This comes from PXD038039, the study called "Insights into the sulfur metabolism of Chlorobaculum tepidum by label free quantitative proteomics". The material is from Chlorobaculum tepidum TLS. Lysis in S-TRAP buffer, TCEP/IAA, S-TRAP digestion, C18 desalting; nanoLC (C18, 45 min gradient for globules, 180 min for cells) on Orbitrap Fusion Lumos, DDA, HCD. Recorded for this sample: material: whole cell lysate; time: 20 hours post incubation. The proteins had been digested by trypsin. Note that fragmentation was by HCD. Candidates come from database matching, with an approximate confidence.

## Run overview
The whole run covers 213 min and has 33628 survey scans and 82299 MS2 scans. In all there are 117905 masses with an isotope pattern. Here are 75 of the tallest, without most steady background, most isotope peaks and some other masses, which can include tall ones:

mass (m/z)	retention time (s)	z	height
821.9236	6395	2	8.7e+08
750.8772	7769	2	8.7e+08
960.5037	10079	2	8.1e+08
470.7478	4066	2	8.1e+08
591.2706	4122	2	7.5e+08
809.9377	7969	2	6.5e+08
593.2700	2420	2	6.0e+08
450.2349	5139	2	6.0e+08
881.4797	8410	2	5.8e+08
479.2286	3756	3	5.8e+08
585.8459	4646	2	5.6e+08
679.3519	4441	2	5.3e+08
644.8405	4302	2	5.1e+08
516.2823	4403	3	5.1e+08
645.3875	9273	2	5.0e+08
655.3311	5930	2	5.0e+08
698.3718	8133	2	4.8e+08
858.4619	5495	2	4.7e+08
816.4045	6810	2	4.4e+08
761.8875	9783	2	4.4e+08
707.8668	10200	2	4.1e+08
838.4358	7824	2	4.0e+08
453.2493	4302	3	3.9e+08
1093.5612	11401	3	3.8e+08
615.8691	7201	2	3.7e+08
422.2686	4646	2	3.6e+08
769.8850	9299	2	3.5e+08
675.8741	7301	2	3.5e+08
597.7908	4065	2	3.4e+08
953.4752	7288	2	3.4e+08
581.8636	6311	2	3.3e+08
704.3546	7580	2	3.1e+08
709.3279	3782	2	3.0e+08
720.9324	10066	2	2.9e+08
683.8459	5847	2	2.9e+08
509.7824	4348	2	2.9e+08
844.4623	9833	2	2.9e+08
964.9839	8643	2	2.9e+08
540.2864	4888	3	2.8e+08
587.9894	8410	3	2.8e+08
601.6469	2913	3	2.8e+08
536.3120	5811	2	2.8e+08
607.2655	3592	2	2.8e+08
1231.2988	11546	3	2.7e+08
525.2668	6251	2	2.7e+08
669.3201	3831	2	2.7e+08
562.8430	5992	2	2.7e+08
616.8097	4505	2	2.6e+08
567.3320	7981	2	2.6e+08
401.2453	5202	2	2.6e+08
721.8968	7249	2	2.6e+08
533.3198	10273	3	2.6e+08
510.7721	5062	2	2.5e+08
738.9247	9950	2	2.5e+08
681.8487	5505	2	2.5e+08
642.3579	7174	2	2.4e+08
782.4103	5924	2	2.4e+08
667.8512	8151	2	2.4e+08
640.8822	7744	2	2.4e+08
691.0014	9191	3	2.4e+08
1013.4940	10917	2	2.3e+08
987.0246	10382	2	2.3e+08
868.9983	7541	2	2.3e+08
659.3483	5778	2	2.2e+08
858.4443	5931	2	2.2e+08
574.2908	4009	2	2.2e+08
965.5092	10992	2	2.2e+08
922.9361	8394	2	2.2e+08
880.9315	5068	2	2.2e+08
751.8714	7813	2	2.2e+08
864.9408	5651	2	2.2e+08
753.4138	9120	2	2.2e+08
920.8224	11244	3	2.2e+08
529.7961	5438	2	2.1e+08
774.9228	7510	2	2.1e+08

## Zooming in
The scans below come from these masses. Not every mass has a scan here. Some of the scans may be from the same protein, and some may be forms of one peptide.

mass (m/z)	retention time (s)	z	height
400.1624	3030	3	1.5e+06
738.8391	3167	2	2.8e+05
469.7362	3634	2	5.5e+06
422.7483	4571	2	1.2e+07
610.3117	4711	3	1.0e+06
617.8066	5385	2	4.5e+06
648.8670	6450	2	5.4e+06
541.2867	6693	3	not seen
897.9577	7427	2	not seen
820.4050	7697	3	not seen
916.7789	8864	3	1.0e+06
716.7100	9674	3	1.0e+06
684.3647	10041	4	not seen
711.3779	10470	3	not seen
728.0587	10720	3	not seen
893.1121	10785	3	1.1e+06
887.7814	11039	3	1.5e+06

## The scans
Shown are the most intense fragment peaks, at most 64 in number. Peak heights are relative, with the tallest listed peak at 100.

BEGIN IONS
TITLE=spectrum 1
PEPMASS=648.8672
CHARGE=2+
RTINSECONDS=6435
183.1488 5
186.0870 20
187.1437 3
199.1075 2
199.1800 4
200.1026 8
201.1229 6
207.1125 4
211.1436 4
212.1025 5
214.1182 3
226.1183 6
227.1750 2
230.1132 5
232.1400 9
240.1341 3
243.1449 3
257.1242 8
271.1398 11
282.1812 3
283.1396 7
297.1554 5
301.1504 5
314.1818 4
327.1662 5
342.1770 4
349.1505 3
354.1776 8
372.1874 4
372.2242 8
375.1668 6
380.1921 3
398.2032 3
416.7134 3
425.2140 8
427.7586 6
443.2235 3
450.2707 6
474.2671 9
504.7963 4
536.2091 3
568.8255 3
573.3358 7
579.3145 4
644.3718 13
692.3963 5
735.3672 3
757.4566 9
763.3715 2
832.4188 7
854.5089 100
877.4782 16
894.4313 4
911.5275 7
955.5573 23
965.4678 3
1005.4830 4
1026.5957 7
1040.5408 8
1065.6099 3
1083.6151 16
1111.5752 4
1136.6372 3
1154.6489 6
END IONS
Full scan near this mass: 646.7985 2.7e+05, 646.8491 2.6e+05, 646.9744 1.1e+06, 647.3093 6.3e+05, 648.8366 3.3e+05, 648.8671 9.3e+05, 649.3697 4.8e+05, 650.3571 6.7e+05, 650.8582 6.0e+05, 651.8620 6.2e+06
Top candidate: AAAGATPIAVIEGR (99%)
From: Precorrin-3B C17-methyltransferase/precorrin-8X methylmutase (cbiCH, Q8KFE0)
Interpreted peaks:
854.5089 y8
955.5573 y9
1083.6151 y11
644.3718 y6
271.1398 b4
474.2671 y4
757.4566 y7
232.1400 y2
200.1026 internal-AAG
425.2140 b6-H2O
573.3358 y5
1026.5957 y10
1154.6489 y12
427.7586 y8++
212.1025 internal-GAT-H2O
327.1662 internal-GATP
230.1132 internal-GAT
183.1488 internal-PI-CO
301.1504 internal-AGAT
211.1436 internal-PI
342.1770 b5
314.1818 a5
504.7963 y10-H2O++
282.1812 internal-PIA
568.8255 y12-H2O++
243.1449 a4
443.2235 b6
214.1182 b3
1136.6372 y12-H2O
199.1075 internal-TP
Likely co-fragmented peptide: ANAYGQLEGFVK, 2+, precursor 648.83. Ions: b2 186.0870, b3 257.1242, y4 450.2707, y5 579.3145, y6 692.3963, y8 877.4782, y9 1040.5408, y10 1111.5752

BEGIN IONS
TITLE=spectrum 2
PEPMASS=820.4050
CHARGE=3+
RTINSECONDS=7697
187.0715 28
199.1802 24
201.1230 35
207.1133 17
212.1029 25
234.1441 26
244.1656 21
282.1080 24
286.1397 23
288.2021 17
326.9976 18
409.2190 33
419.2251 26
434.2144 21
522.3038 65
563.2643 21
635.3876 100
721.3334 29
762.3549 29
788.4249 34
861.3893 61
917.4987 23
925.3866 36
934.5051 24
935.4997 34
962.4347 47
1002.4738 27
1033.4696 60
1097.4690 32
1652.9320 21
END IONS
Top candidate: SIAHLIPDSVQTVATGM(ox)TGEMQR as its M+1 isotope (85%) / SIAHLIPDSVQ(deam)TVATGM(ox)TGEMQR (5%)
The extra dalton could be deamidation or an isotope peak.
From: Precorrin-3B C17-methyltransferase/precorrin-8X methylmutase (cbiCH, Q8KFE0)
Interpreted peaks, assuming the first:
635.3876 b6
522.3038 b5
861.3893 y8-CH4SO
1033.4696 y10-CH4SO
962.4347 y9-CH4SO
925.3866 y8
201.1230 b2
409.2190 b4
1097.4690 y10
721.3334 y6
187.0715 internal-GE
934.5051 b9
434.2144 y3
563.2643 y4
244.1656 a3

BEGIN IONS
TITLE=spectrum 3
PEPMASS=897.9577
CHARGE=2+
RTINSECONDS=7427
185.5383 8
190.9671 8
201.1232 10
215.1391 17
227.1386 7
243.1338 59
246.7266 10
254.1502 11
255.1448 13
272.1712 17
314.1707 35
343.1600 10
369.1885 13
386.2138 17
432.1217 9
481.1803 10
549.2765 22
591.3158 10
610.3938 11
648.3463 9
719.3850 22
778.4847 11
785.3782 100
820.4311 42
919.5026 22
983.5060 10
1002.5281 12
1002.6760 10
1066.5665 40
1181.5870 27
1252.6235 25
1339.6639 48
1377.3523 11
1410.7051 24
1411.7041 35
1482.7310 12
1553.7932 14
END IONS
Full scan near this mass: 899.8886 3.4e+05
Top candidate: IEAAASADFVTAVYNPR (99%)
From: Precorrin-3B C17-methyltransferase/precorrin-8X methylmutase (cbiCH, Q8KFE0)
Interpreted peaks:
243.1338 b2
1339.6639 y12
820.4311 y7
1066.5665 y9
1411.7041 y13 13C
314.1707 b3
1181.5870 y10
1252.6235 y11
1410.7051 y13
719.3850 y6
919.5026 y8
549.2765 y4
215.1391 a2
272.1712 y2
386.2138 y3
255.1448 y2-NH3
369.1885 y3-NH3
343.1600 internal-EAAA
201.1232 internal-VT
648.3463 y5

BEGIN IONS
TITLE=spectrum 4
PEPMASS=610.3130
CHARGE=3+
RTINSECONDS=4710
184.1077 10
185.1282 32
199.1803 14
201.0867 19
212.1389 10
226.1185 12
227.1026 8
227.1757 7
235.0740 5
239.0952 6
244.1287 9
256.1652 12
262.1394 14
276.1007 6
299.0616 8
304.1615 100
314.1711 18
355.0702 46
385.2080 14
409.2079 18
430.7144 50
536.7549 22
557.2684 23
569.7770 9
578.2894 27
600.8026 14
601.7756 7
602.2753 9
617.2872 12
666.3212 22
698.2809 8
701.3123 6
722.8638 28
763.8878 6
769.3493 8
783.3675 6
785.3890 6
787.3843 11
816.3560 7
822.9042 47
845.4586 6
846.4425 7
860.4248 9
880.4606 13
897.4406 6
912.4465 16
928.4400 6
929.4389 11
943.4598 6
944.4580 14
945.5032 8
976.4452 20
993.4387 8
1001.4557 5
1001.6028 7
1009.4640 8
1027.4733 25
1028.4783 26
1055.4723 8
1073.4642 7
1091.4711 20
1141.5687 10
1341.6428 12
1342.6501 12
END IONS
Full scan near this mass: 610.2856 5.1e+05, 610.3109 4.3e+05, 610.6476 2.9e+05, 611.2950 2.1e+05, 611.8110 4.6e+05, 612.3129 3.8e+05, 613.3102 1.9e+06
Top candidate: AIAELMKPDSRPTDER (99%)
From: Precorrin-3B C17-methyltransferase/precorrin-8X methylmutase (cbiCH, Q8KFE0)
Interpreted peaks:
304.1615 y2
430.7144 y7++
822.9042 y14++
185.1282 b2
722.8638 y12++
666.3212 y11++
536.7549 y9++
314.1711 internal-IAE
600.8026 y10++
385.2080 b4
617.2872 y5
256.1652 b3
787.3843 y13++
860.4248 y7
1055.4723 y9-NH3

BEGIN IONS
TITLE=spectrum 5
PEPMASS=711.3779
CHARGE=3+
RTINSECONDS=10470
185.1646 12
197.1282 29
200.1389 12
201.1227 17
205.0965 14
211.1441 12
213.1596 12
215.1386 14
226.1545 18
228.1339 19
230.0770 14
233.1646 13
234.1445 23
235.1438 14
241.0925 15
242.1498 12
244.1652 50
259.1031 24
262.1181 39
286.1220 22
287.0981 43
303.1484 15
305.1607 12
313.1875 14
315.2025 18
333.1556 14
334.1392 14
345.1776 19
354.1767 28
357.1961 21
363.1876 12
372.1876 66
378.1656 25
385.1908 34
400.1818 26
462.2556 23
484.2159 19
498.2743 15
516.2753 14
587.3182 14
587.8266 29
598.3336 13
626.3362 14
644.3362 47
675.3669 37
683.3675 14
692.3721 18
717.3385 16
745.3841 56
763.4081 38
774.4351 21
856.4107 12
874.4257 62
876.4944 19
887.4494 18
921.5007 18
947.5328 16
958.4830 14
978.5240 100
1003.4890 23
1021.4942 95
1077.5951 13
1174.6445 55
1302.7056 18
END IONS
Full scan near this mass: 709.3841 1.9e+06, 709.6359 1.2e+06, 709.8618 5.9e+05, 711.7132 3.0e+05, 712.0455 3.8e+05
Top candidate: GGFAPMGVIGAPVGFVNVVESK (99%)
From: Precorrin-3B C17-methyltransferase/precorrin-8X methylmutase (cbiCH, Q8KFE0)
Interpreted peaks:
978.5240 y9
1174.6445 y11
262.1181 b3
675.3669 y6
385.1908 internal-PMGV
587.8266 y11++
462.2556 y4
234.1445 y2
286.1220 internal-PMG
774.4351 y7
345.1776 y3-H2O
1302.7056 y13
692.3721 y21+++
921.5007 y8
887.4494 b10
717.3385 b8
498.2743 internal-PMGVI
333.1556 b4
958.4830 b11
313.1875 internal-VNV
1077.5951 y10
305.1607 a4
363.1876 y3
242.1498 internal-IGA

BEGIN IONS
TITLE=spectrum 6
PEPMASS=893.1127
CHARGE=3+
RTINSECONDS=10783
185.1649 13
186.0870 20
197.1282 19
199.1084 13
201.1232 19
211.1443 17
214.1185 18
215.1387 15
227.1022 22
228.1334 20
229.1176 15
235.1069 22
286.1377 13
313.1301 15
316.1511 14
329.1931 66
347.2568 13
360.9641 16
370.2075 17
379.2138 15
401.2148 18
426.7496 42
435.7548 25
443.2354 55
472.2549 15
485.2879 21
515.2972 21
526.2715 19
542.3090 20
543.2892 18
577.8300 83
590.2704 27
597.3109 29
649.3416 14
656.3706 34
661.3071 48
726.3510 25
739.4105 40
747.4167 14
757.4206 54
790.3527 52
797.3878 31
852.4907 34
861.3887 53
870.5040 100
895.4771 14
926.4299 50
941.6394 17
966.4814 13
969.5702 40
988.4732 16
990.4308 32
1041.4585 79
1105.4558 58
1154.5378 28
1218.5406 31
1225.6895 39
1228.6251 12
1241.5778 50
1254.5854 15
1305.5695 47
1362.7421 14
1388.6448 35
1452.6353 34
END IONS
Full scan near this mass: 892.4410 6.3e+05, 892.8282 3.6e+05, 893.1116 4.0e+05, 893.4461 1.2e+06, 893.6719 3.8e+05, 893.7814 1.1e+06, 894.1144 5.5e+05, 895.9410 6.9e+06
Top candidate: KGGSAIAATIVNAAFSLDEAEAM(ox)NPGR (99%)
From: Precorrin-3B C17-methyltransferase/precorrin-8X methylmutase (cbiCH, Q8KFE0)
Interpreted peaks:
870.5040 b10
577.8300 b13++
1041.4585 y10-CH4SO
329.1931 y3
1105.4558 y10
443.2354 y4
757.4206 b9
861.3887 y8
790.3527 y7
926.4299 y9-CH4SO
1241.5778 y12-CH4SO
661.3071 y6
1305.5695 y12
426.7496 b10-H2O++
739.4105 b9-H2O
969.5702 b11
1225.6895 b14
1388.6448 y13-CH4SO
852.4907 b10-H2O
656.3706 b8
1452.6353 y13
990.4308 y9
1218.5406 y11
797.3878 y8-CH4SO
597.3109 y6-CH4SO
1154.5378 y11-CH4SO
590.2704 y5
726.3510 y7-CH4SO
435.7548 b10++
235.1069 internal-FS
485.2879 b11++
542.3090 b12++
186.0870 internal-NA
201.1232 internal-SL
526.2715 y5-CH4SO
197.1282 internal-TI-H2O
214.1185 internal-VN
401.2148 b5
370.2075 b9-H2O++
379.2138 b9++
215.1387 internal-TI
229.1176 internal-LD
316.1511 internal-SLD

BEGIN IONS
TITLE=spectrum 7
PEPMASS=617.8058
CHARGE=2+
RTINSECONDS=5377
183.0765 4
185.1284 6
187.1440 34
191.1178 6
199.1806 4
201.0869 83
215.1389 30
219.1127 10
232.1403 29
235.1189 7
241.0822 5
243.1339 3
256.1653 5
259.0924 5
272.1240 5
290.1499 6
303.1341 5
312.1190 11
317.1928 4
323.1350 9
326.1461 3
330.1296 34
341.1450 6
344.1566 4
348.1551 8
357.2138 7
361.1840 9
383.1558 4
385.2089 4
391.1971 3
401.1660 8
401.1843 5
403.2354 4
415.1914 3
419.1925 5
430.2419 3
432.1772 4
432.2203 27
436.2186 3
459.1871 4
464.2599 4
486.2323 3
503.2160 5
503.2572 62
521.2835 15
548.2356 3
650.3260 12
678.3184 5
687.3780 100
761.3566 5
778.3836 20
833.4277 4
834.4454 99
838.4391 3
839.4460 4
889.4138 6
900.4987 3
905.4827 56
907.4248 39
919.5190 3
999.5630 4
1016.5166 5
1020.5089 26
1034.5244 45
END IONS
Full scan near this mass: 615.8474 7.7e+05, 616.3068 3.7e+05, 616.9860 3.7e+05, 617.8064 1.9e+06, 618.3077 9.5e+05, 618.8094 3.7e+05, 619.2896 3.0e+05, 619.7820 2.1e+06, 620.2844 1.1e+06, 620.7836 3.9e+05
Top candidate: AEEAFALAAEGR (99%)
From: Precorrin-3B C17-methyltransferase/precorrin-8X methylmutase (cbiCH, Q8KFE0)
Interpreted peaks:
687.3780 y7
834.4454 y8
201.0869 b2
503.2572 y5
905.4827 y9
1034.5244 y10
330.1296 b3
232.1403 y2
432.2203 y4
312.1190 b3-H2O
219.1127 internal-AF
361.1840 y3
348.1551 internal-EAF
401.1660 b4
191.1178 internal-AF-CO
185.1284 internal-AL
290.1499 internal-AFA
1016.5166 y10-H2O
241.0822 internal-EE-H2O
419.1925 internal-EAFA
256.1653 internal-ALA
259.0924 internal-EE
272.1240 internal-AAE
385.2089 internal-LAAE
183.0765 b2-H2O
403.2354 internal-AFAL
344.1566 y3-NH3
383.1558 b4-H2O
486.2323 y5-NH3
548.2356 b5
415.1914 y4-NH3

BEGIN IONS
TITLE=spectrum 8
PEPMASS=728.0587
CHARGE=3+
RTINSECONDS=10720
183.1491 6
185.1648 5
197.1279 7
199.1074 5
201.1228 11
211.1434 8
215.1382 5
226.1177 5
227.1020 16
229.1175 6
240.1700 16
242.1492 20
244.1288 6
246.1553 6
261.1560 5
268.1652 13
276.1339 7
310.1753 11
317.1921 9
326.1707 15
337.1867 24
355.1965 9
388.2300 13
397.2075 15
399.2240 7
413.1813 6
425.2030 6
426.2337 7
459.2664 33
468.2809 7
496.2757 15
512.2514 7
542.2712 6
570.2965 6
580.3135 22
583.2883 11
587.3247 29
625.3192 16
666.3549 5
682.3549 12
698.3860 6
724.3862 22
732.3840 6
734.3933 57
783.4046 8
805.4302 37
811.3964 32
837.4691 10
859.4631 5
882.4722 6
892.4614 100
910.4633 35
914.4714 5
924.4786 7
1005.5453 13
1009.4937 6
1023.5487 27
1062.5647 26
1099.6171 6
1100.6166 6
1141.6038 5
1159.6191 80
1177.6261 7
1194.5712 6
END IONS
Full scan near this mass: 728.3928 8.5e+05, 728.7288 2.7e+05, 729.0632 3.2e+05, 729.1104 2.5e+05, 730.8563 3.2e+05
Top candidate: WPEVAVEVLPGISAFQAAAAR (99%)
From: Precorrin-3B C17-methyltransferase/precorrin-8X methylmutase (cbiCH, Q8KFE0)
Interpreted peaks:
892.4614 y9
1159.6191 y12
734.3933 y7
805.4302 y8
910.4633 b8
459.2664 y5
811.3964 b7
587.3247 y6
1023.5487 b9
1062.5647 y11
580.3135 y12++
227.1020 internal-PE
625.3192 internal-PEVAVE
326.1707 internal-PEV
397.2075 internal-PEVA
496.2757 internal-PEVAV
388.2300 y4
268.1652 internal-LPG
1005.5453 y10
682.3549 b6
201.1228 internal-IS
583.2883 b5
317.1921 y3
355.1965 internal-PGIS
211.1434 internal-LP
783.4046 a7
276.1339 internal-FQ
512.2514 b4
426.2337 internal-PGISA
1177.6261 b11
399.2240 internal-EVAV
183.1491 internal-LP-CO
882.4722 a8
229.1175 internal-EV
246.1553 y2
413.1813 b3
570.2965 y6-NH3
1141.6038 y12-H2O
199.1074 internal-PE-CO

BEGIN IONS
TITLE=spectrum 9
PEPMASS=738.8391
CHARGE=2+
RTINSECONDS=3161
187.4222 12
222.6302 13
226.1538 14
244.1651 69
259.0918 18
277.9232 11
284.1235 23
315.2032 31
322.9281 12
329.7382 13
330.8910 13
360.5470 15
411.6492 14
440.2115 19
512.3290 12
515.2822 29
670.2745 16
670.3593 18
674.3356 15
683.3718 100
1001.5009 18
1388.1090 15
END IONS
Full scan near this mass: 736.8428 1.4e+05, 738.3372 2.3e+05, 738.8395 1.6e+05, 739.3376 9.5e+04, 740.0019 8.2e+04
Top candidate: unknown

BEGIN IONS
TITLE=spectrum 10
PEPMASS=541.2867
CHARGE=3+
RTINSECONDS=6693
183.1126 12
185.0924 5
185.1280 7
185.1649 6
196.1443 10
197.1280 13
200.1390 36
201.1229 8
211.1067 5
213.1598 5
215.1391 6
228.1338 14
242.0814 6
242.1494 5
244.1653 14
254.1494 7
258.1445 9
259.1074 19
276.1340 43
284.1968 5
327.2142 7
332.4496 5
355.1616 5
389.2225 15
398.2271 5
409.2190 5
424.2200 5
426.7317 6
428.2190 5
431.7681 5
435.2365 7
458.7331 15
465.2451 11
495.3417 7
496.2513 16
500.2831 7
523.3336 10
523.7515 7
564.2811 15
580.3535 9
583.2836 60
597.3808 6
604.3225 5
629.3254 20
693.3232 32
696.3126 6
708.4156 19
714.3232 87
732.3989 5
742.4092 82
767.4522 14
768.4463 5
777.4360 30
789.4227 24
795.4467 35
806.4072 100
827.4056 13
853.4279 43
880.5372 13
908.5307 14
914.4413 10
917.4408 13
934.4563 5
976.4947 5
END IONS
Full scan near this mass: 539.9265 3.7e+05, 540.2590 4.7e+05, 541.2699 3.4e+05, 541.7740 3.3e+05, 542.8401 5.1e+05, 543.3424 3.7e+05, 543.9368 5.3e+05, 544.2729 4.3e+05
Top candidate: GLRPVGQSIMSSSFR (99%)
From: Precorrin-3B C17-methyltransferase/precorrin-8X methylmutase (cbiCH, Q8KFE0)
Interpreted peaks:
714.3232 y6
583.2836 y5
795.4467 b8
777.4360 b8-H2O
708.4156 b7
496.2513 y4
389.2225 b8-H2O++
908.5307 b9
767.4522 a8
880.5372 a9
827.4056 y7
523.3336 b5
914.4413 y8
580.3535 b6
327.2142 b3
254.1494 internal-PVG
495.3417 a5
696.3126 y6-H2O
398.2271 b8++
409.2190 y3
Likely co-fragmented peptide: FQLEEM(ox)LR, 2+, precursor 541.27. Ions: b2 276.1340, y3 435.2365, y4 564.2811, y5 693.3232, y6 806.4072

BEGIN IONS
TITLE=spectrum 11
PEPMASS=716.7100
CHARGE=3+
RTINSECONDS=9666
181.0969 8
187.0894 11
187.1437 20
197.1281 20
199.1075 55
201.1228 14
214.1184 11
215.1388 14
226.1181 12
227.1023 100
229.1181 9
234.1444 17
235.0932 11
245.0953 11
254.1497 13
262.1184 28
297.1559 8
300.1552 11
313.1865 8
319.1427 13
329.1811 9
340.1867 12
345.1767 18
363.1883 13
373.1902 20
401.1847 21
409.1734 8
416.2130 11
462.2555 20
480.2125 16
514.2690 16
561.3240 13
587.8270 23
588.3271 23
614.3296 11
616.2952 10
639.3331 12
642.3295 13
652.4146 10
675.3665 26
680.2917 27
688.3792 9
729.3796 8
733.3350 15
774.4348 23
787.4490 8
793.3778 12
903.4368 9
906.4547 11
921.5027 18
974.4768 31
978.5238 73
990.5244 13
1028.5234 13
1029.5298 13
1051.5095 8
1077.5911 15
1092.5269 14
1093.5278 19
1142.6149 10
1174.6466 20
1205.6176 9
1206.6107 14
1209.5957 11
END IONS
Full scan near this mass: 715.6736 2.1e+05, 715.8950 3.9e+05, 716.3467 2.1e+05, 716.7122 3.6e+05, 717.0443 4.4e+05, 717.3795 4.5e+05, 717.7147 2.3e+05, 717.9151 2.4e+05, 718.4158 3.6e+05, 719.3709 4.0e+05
Relative to scan 5, the neutral mass is about 16.00 Da heavier. The peaks in common include scan 5's y4, y6, y7, y8, y9, y10, y11 and y11++. Moved by the same mass: that scan's b8 to 733.3350, b10 to 903.4368, b11 to 974.4768.
Top candidate: GGFAPM(ox)GVIGAPVGFVNVVESK (99%)
From: Precorrin-3B C17-methyltransferase/precorrin-8X methylmutase (cbiCH, Q8KFE0)
Interpreted peaks:
978.5238 y9
974.4768 b11
262.1184 b3
675.3665 y6
588.3271 y11++ 13C
774.4348 y7
587.8270 y11++
401.1847 internal-PM(ox)GV
1174.6466 y11
462.2555 y4
345.1767 y3-H2O
921.5027 y8
234.1444 y2
514.2690 internal-PM(ox)GVI
733.3350 b8
1077.5911 y10
363.1883 y3
254.1497 internal-PVG
561.3240 y5
226.1181 internal-GAP
614.3296 internal-PVGFVN
903.4368 b10
329.1811 y6-H2O++
313.1865 internal-VNV

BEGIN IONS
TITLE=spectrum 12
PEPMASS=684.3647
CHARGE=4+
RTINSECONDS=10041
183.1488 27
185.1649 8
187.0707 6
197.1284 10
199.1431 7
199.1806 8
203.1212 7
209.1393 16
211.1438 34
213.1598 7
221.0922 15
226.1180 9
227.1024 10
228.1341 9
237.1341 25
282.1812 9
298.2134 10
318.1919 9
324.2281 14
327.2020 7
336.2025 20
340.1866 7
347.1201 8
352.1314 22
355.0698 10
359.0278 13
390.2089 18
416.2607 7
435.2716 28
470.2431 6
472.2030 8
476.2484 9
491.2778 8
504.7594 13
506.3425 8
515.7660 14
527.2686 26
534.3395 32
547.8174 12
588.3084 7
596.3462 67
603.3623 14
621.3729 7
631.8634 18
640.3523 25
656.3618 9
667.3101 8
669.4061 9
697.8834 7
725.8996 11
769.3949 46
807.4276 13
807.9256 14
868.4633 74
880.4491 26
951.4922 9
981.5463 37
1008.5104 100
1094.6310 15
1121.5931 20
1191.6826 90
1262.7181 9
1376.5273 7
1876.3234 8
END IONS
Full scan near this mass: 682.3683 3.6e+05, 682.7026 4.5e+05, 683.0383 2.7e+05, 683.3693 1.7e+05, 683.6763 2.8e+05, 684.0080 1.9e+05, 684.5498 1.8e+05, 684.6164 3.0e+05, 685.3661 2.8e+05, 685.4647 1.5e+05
Top candidate: HVVVVSSGDAGIYGMAPLIVELHASGR (99%)
From: Precorrin-3B C17-methyltransferase/precorrin-8X methylmutase (cbiCH, Q8KFE0)
Interpreted peaks:
1008.5104 b11
1191.6826 y11
868.4633 y8
596.3462 y11++
769.3949 y7
981.5463 y9
211.1438 internal-PL
534.3395 b5
435.2716 b4
183.1488 internal-PL-CO
880.4491 b9
527.2686 y5
640.3523 y6
237.1341 b2
352.1314 internal-YGM
1121.5931 b12
336.2025 b3
631.8634 y12++
390.2089 y4
209.1393 a2
221.0922 internal-YG
1094.6310 y10
807.9256 y15++ 13C
324.2281 internal-PLI
603.3623 b6-H2O
504.7594 b11++
807.4276 y15++
547.8174 y10++
725.8996 y14++
298.2134 internal-VVV
476.2484 b10++
951.4922 b10
318.1919 b3-H2O
1262.7181 y12
282.1812 internal-APL
185.1649 internal-IV-CO
506.3425 a5
347.1201 internal-SSGD
491.2778 y9++
621.3729 b6
199.1431 internal-VV
213.1598 internal-IV
187.0707 internal-DA

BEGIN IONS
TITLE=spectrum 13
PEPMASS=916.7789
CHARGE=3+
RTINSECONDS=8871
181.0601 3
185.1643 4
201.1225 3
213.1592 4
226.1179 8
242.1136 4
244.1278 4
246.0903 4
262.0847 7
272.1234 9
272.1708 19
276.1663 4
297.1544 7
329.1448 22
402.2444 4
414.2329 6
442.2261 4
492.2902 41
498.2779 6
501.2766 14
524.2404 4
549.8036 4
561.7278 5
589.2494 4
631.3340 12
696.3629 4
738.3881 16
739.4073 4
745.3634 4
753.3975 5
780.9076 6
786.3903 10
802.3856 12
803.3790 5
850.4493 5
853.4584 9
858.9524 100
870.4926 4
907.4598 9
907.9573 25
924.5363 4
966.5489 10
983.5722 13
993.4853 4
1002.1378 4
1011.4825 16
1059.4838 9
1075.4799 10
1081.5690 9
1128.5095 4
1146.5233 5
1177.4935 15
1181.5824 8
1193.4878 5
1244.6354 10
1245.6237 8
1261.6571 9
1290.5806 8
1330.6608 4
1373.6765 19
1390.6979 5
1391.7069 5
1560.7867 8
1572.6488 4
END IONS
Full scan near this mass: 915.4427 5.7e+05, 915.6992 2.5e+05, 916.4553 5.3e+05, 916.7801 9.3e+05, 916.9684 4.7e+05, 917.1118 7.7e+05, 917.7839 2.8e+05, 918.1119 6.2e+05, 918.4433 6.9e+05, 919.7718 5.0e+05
Top candidate: no confident match

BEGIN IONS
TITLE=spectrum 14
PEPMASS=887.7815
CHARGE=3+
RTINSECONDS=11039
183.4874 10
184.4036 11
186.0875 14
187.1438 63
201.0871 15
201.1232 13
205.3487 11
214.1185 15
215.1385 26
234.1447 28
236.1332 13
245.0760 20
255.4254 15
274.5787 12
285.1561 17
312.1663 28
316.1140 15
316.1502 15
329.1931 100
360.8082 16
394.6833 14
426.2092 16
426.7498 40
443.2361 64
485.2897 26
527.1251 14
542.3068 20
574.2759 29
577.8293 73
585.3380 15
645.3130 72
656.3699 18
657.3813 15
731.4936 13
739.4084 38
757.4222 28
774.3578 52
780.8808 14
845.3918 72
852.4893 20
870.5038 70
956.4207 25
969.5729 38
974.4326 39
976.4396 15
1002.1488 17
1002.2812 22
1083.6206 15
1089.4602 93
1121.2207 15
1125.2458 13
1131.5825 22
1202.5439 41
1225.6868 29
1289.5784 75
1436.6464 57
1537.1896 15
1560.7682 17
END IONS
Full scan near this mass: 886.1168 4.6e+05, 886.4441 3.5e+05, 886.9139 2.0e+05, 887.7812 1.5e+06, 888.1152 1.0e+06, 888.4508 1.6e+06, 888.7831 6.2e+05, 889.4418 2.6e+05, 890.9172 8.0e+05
Relative to scan 6, the neutral mass is about 15.99 Da lighter. Shared peaks include that scan's b10, b11, b11++, b12++, b13++, b14, y3 and y4. Shifted by that mass: that scan's y5 to 574.2759, y6 to 645.3130, y7 to 774.3578, y8 to 845.3918, y9 to 974.4326.
Top candidate: KGGSAIAATIVNAAFSLDEAEAMNPGR (99%)
From: Precorrin-3B C17-methyltransferase/precorrin-8X methylmutase (cbiCH, Q8KFE0)
Interpreted peaks:
329.1931 y3
1089.4602 y10
1289.5784 y12
577.8293 b13++
645.3130 y6
845.3918 y8
870.5038 b10
443.2361 y4
187.1438 internal-TI-CO
1436.6464 y13
774.3578 y7
1202.5439 y11
426.7498 b10-H2O++
974.4326 y9
969.5729 b11
739.4084 b9-H2O
574.2759 y5
1225.6868 b14
757.4222 b9
312.1663 b4-H2O
485.2897 b11++
215.1385 internal-TI
956.4207 y9-H2O
245.0760 internal-DE
542.3068 b12++
852.4893 b10-H2O
656.3699 b8
285.1561 internal-VNA
426.2092 y4-NH3
1083.6206 b12
316.1502 internal-SLD
201.0871 internal-EA
316.1140 internal-DEA
585.3380 b7
214.1185 internal-VN
186.0875 internal-NA
201.1232 internal-SL

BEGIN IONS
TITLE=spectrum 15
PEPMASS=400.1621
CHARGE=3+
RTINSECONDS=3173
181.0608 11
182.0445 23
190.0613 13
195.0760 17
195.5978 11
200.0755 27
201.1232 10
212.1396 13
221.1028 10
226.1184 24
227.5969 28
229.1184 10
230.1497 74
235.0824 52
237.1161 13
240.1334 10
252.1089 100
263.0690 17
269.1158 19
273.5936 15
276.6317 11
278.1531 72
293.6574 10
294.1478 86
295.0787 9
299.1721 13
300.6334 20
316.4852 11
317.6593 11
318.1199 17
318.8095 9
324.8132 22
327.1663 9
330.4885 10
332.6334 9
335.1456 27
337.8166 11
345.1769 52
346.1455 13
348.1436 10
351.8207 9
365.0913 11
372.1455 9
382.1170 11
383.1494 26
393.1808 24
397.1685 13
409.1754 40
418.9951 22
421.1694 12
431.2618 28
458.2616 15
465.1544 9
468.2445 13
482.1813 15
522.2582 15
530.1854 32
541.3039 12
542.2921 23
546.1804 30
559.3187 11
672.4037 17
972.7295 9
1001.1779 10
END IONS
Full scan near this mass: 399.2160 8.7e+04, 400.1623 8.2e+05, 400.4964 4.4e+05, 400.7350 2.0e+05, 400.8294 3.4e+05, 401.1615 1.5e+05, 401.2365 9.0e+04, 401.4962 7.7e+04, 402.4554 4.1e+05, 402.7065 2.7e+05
Top candidate: no reliable match

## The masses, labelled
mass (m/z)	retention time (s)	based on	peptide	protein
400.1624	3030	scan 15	not assigned	-
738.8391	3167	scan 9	not assigned	-
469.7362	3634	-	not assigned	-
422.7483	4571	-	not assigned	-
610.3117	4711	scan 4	AIAELMKPDSRPTDER	cbiCH
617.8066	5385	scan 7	AEEAFALAAEGR	cbiCH
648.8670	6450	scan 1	AAAGATPIAVIEGR	cbiCH
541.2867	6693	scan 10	GLRPVGQSIMSSSFR	cbiCH
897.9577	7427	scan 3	IEAAASADFVTAVYNPR	cbiCH
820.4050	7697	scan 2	SIAHLIPDSVQTVATGM(ox)TGEMQR as its M+1 isotope	cbiCH
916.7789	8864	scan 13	not assigned	-
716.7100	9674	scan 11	GGFAPM(ox)GVIGAPVGFVNVVESK	cbiCH
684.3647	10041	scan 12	HVVVVSSGDAGIYGMAPLIVELHASGR	cbiCH
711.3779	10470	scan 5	GGFAPMGVIGAPVGFVNVVESK	cbiCH
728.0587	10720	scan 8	WPEVAVEVLPGISAFQAAAAR	cbiCH
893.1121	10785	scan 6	KGGSAIAATIVNAAFSLDEAEAM(ox)NPGR	cbiCH
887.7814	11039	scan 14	KGGSAIAATIVNAAFSLDEAEAMNPGR	cbiCH

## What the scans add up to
- Scans 1, 2, 3, 4, 5, 6, 7, 8, 10, 11, 12 and 14: 10 peptides of Precorrin-3B C17-methyltransferase/precorrin-8X methylmutase (cbiCH, Q8KFE0). These scans cover residues 52-134, 162-178, 262-292, 411-432 and 437-477 of its 479 residues.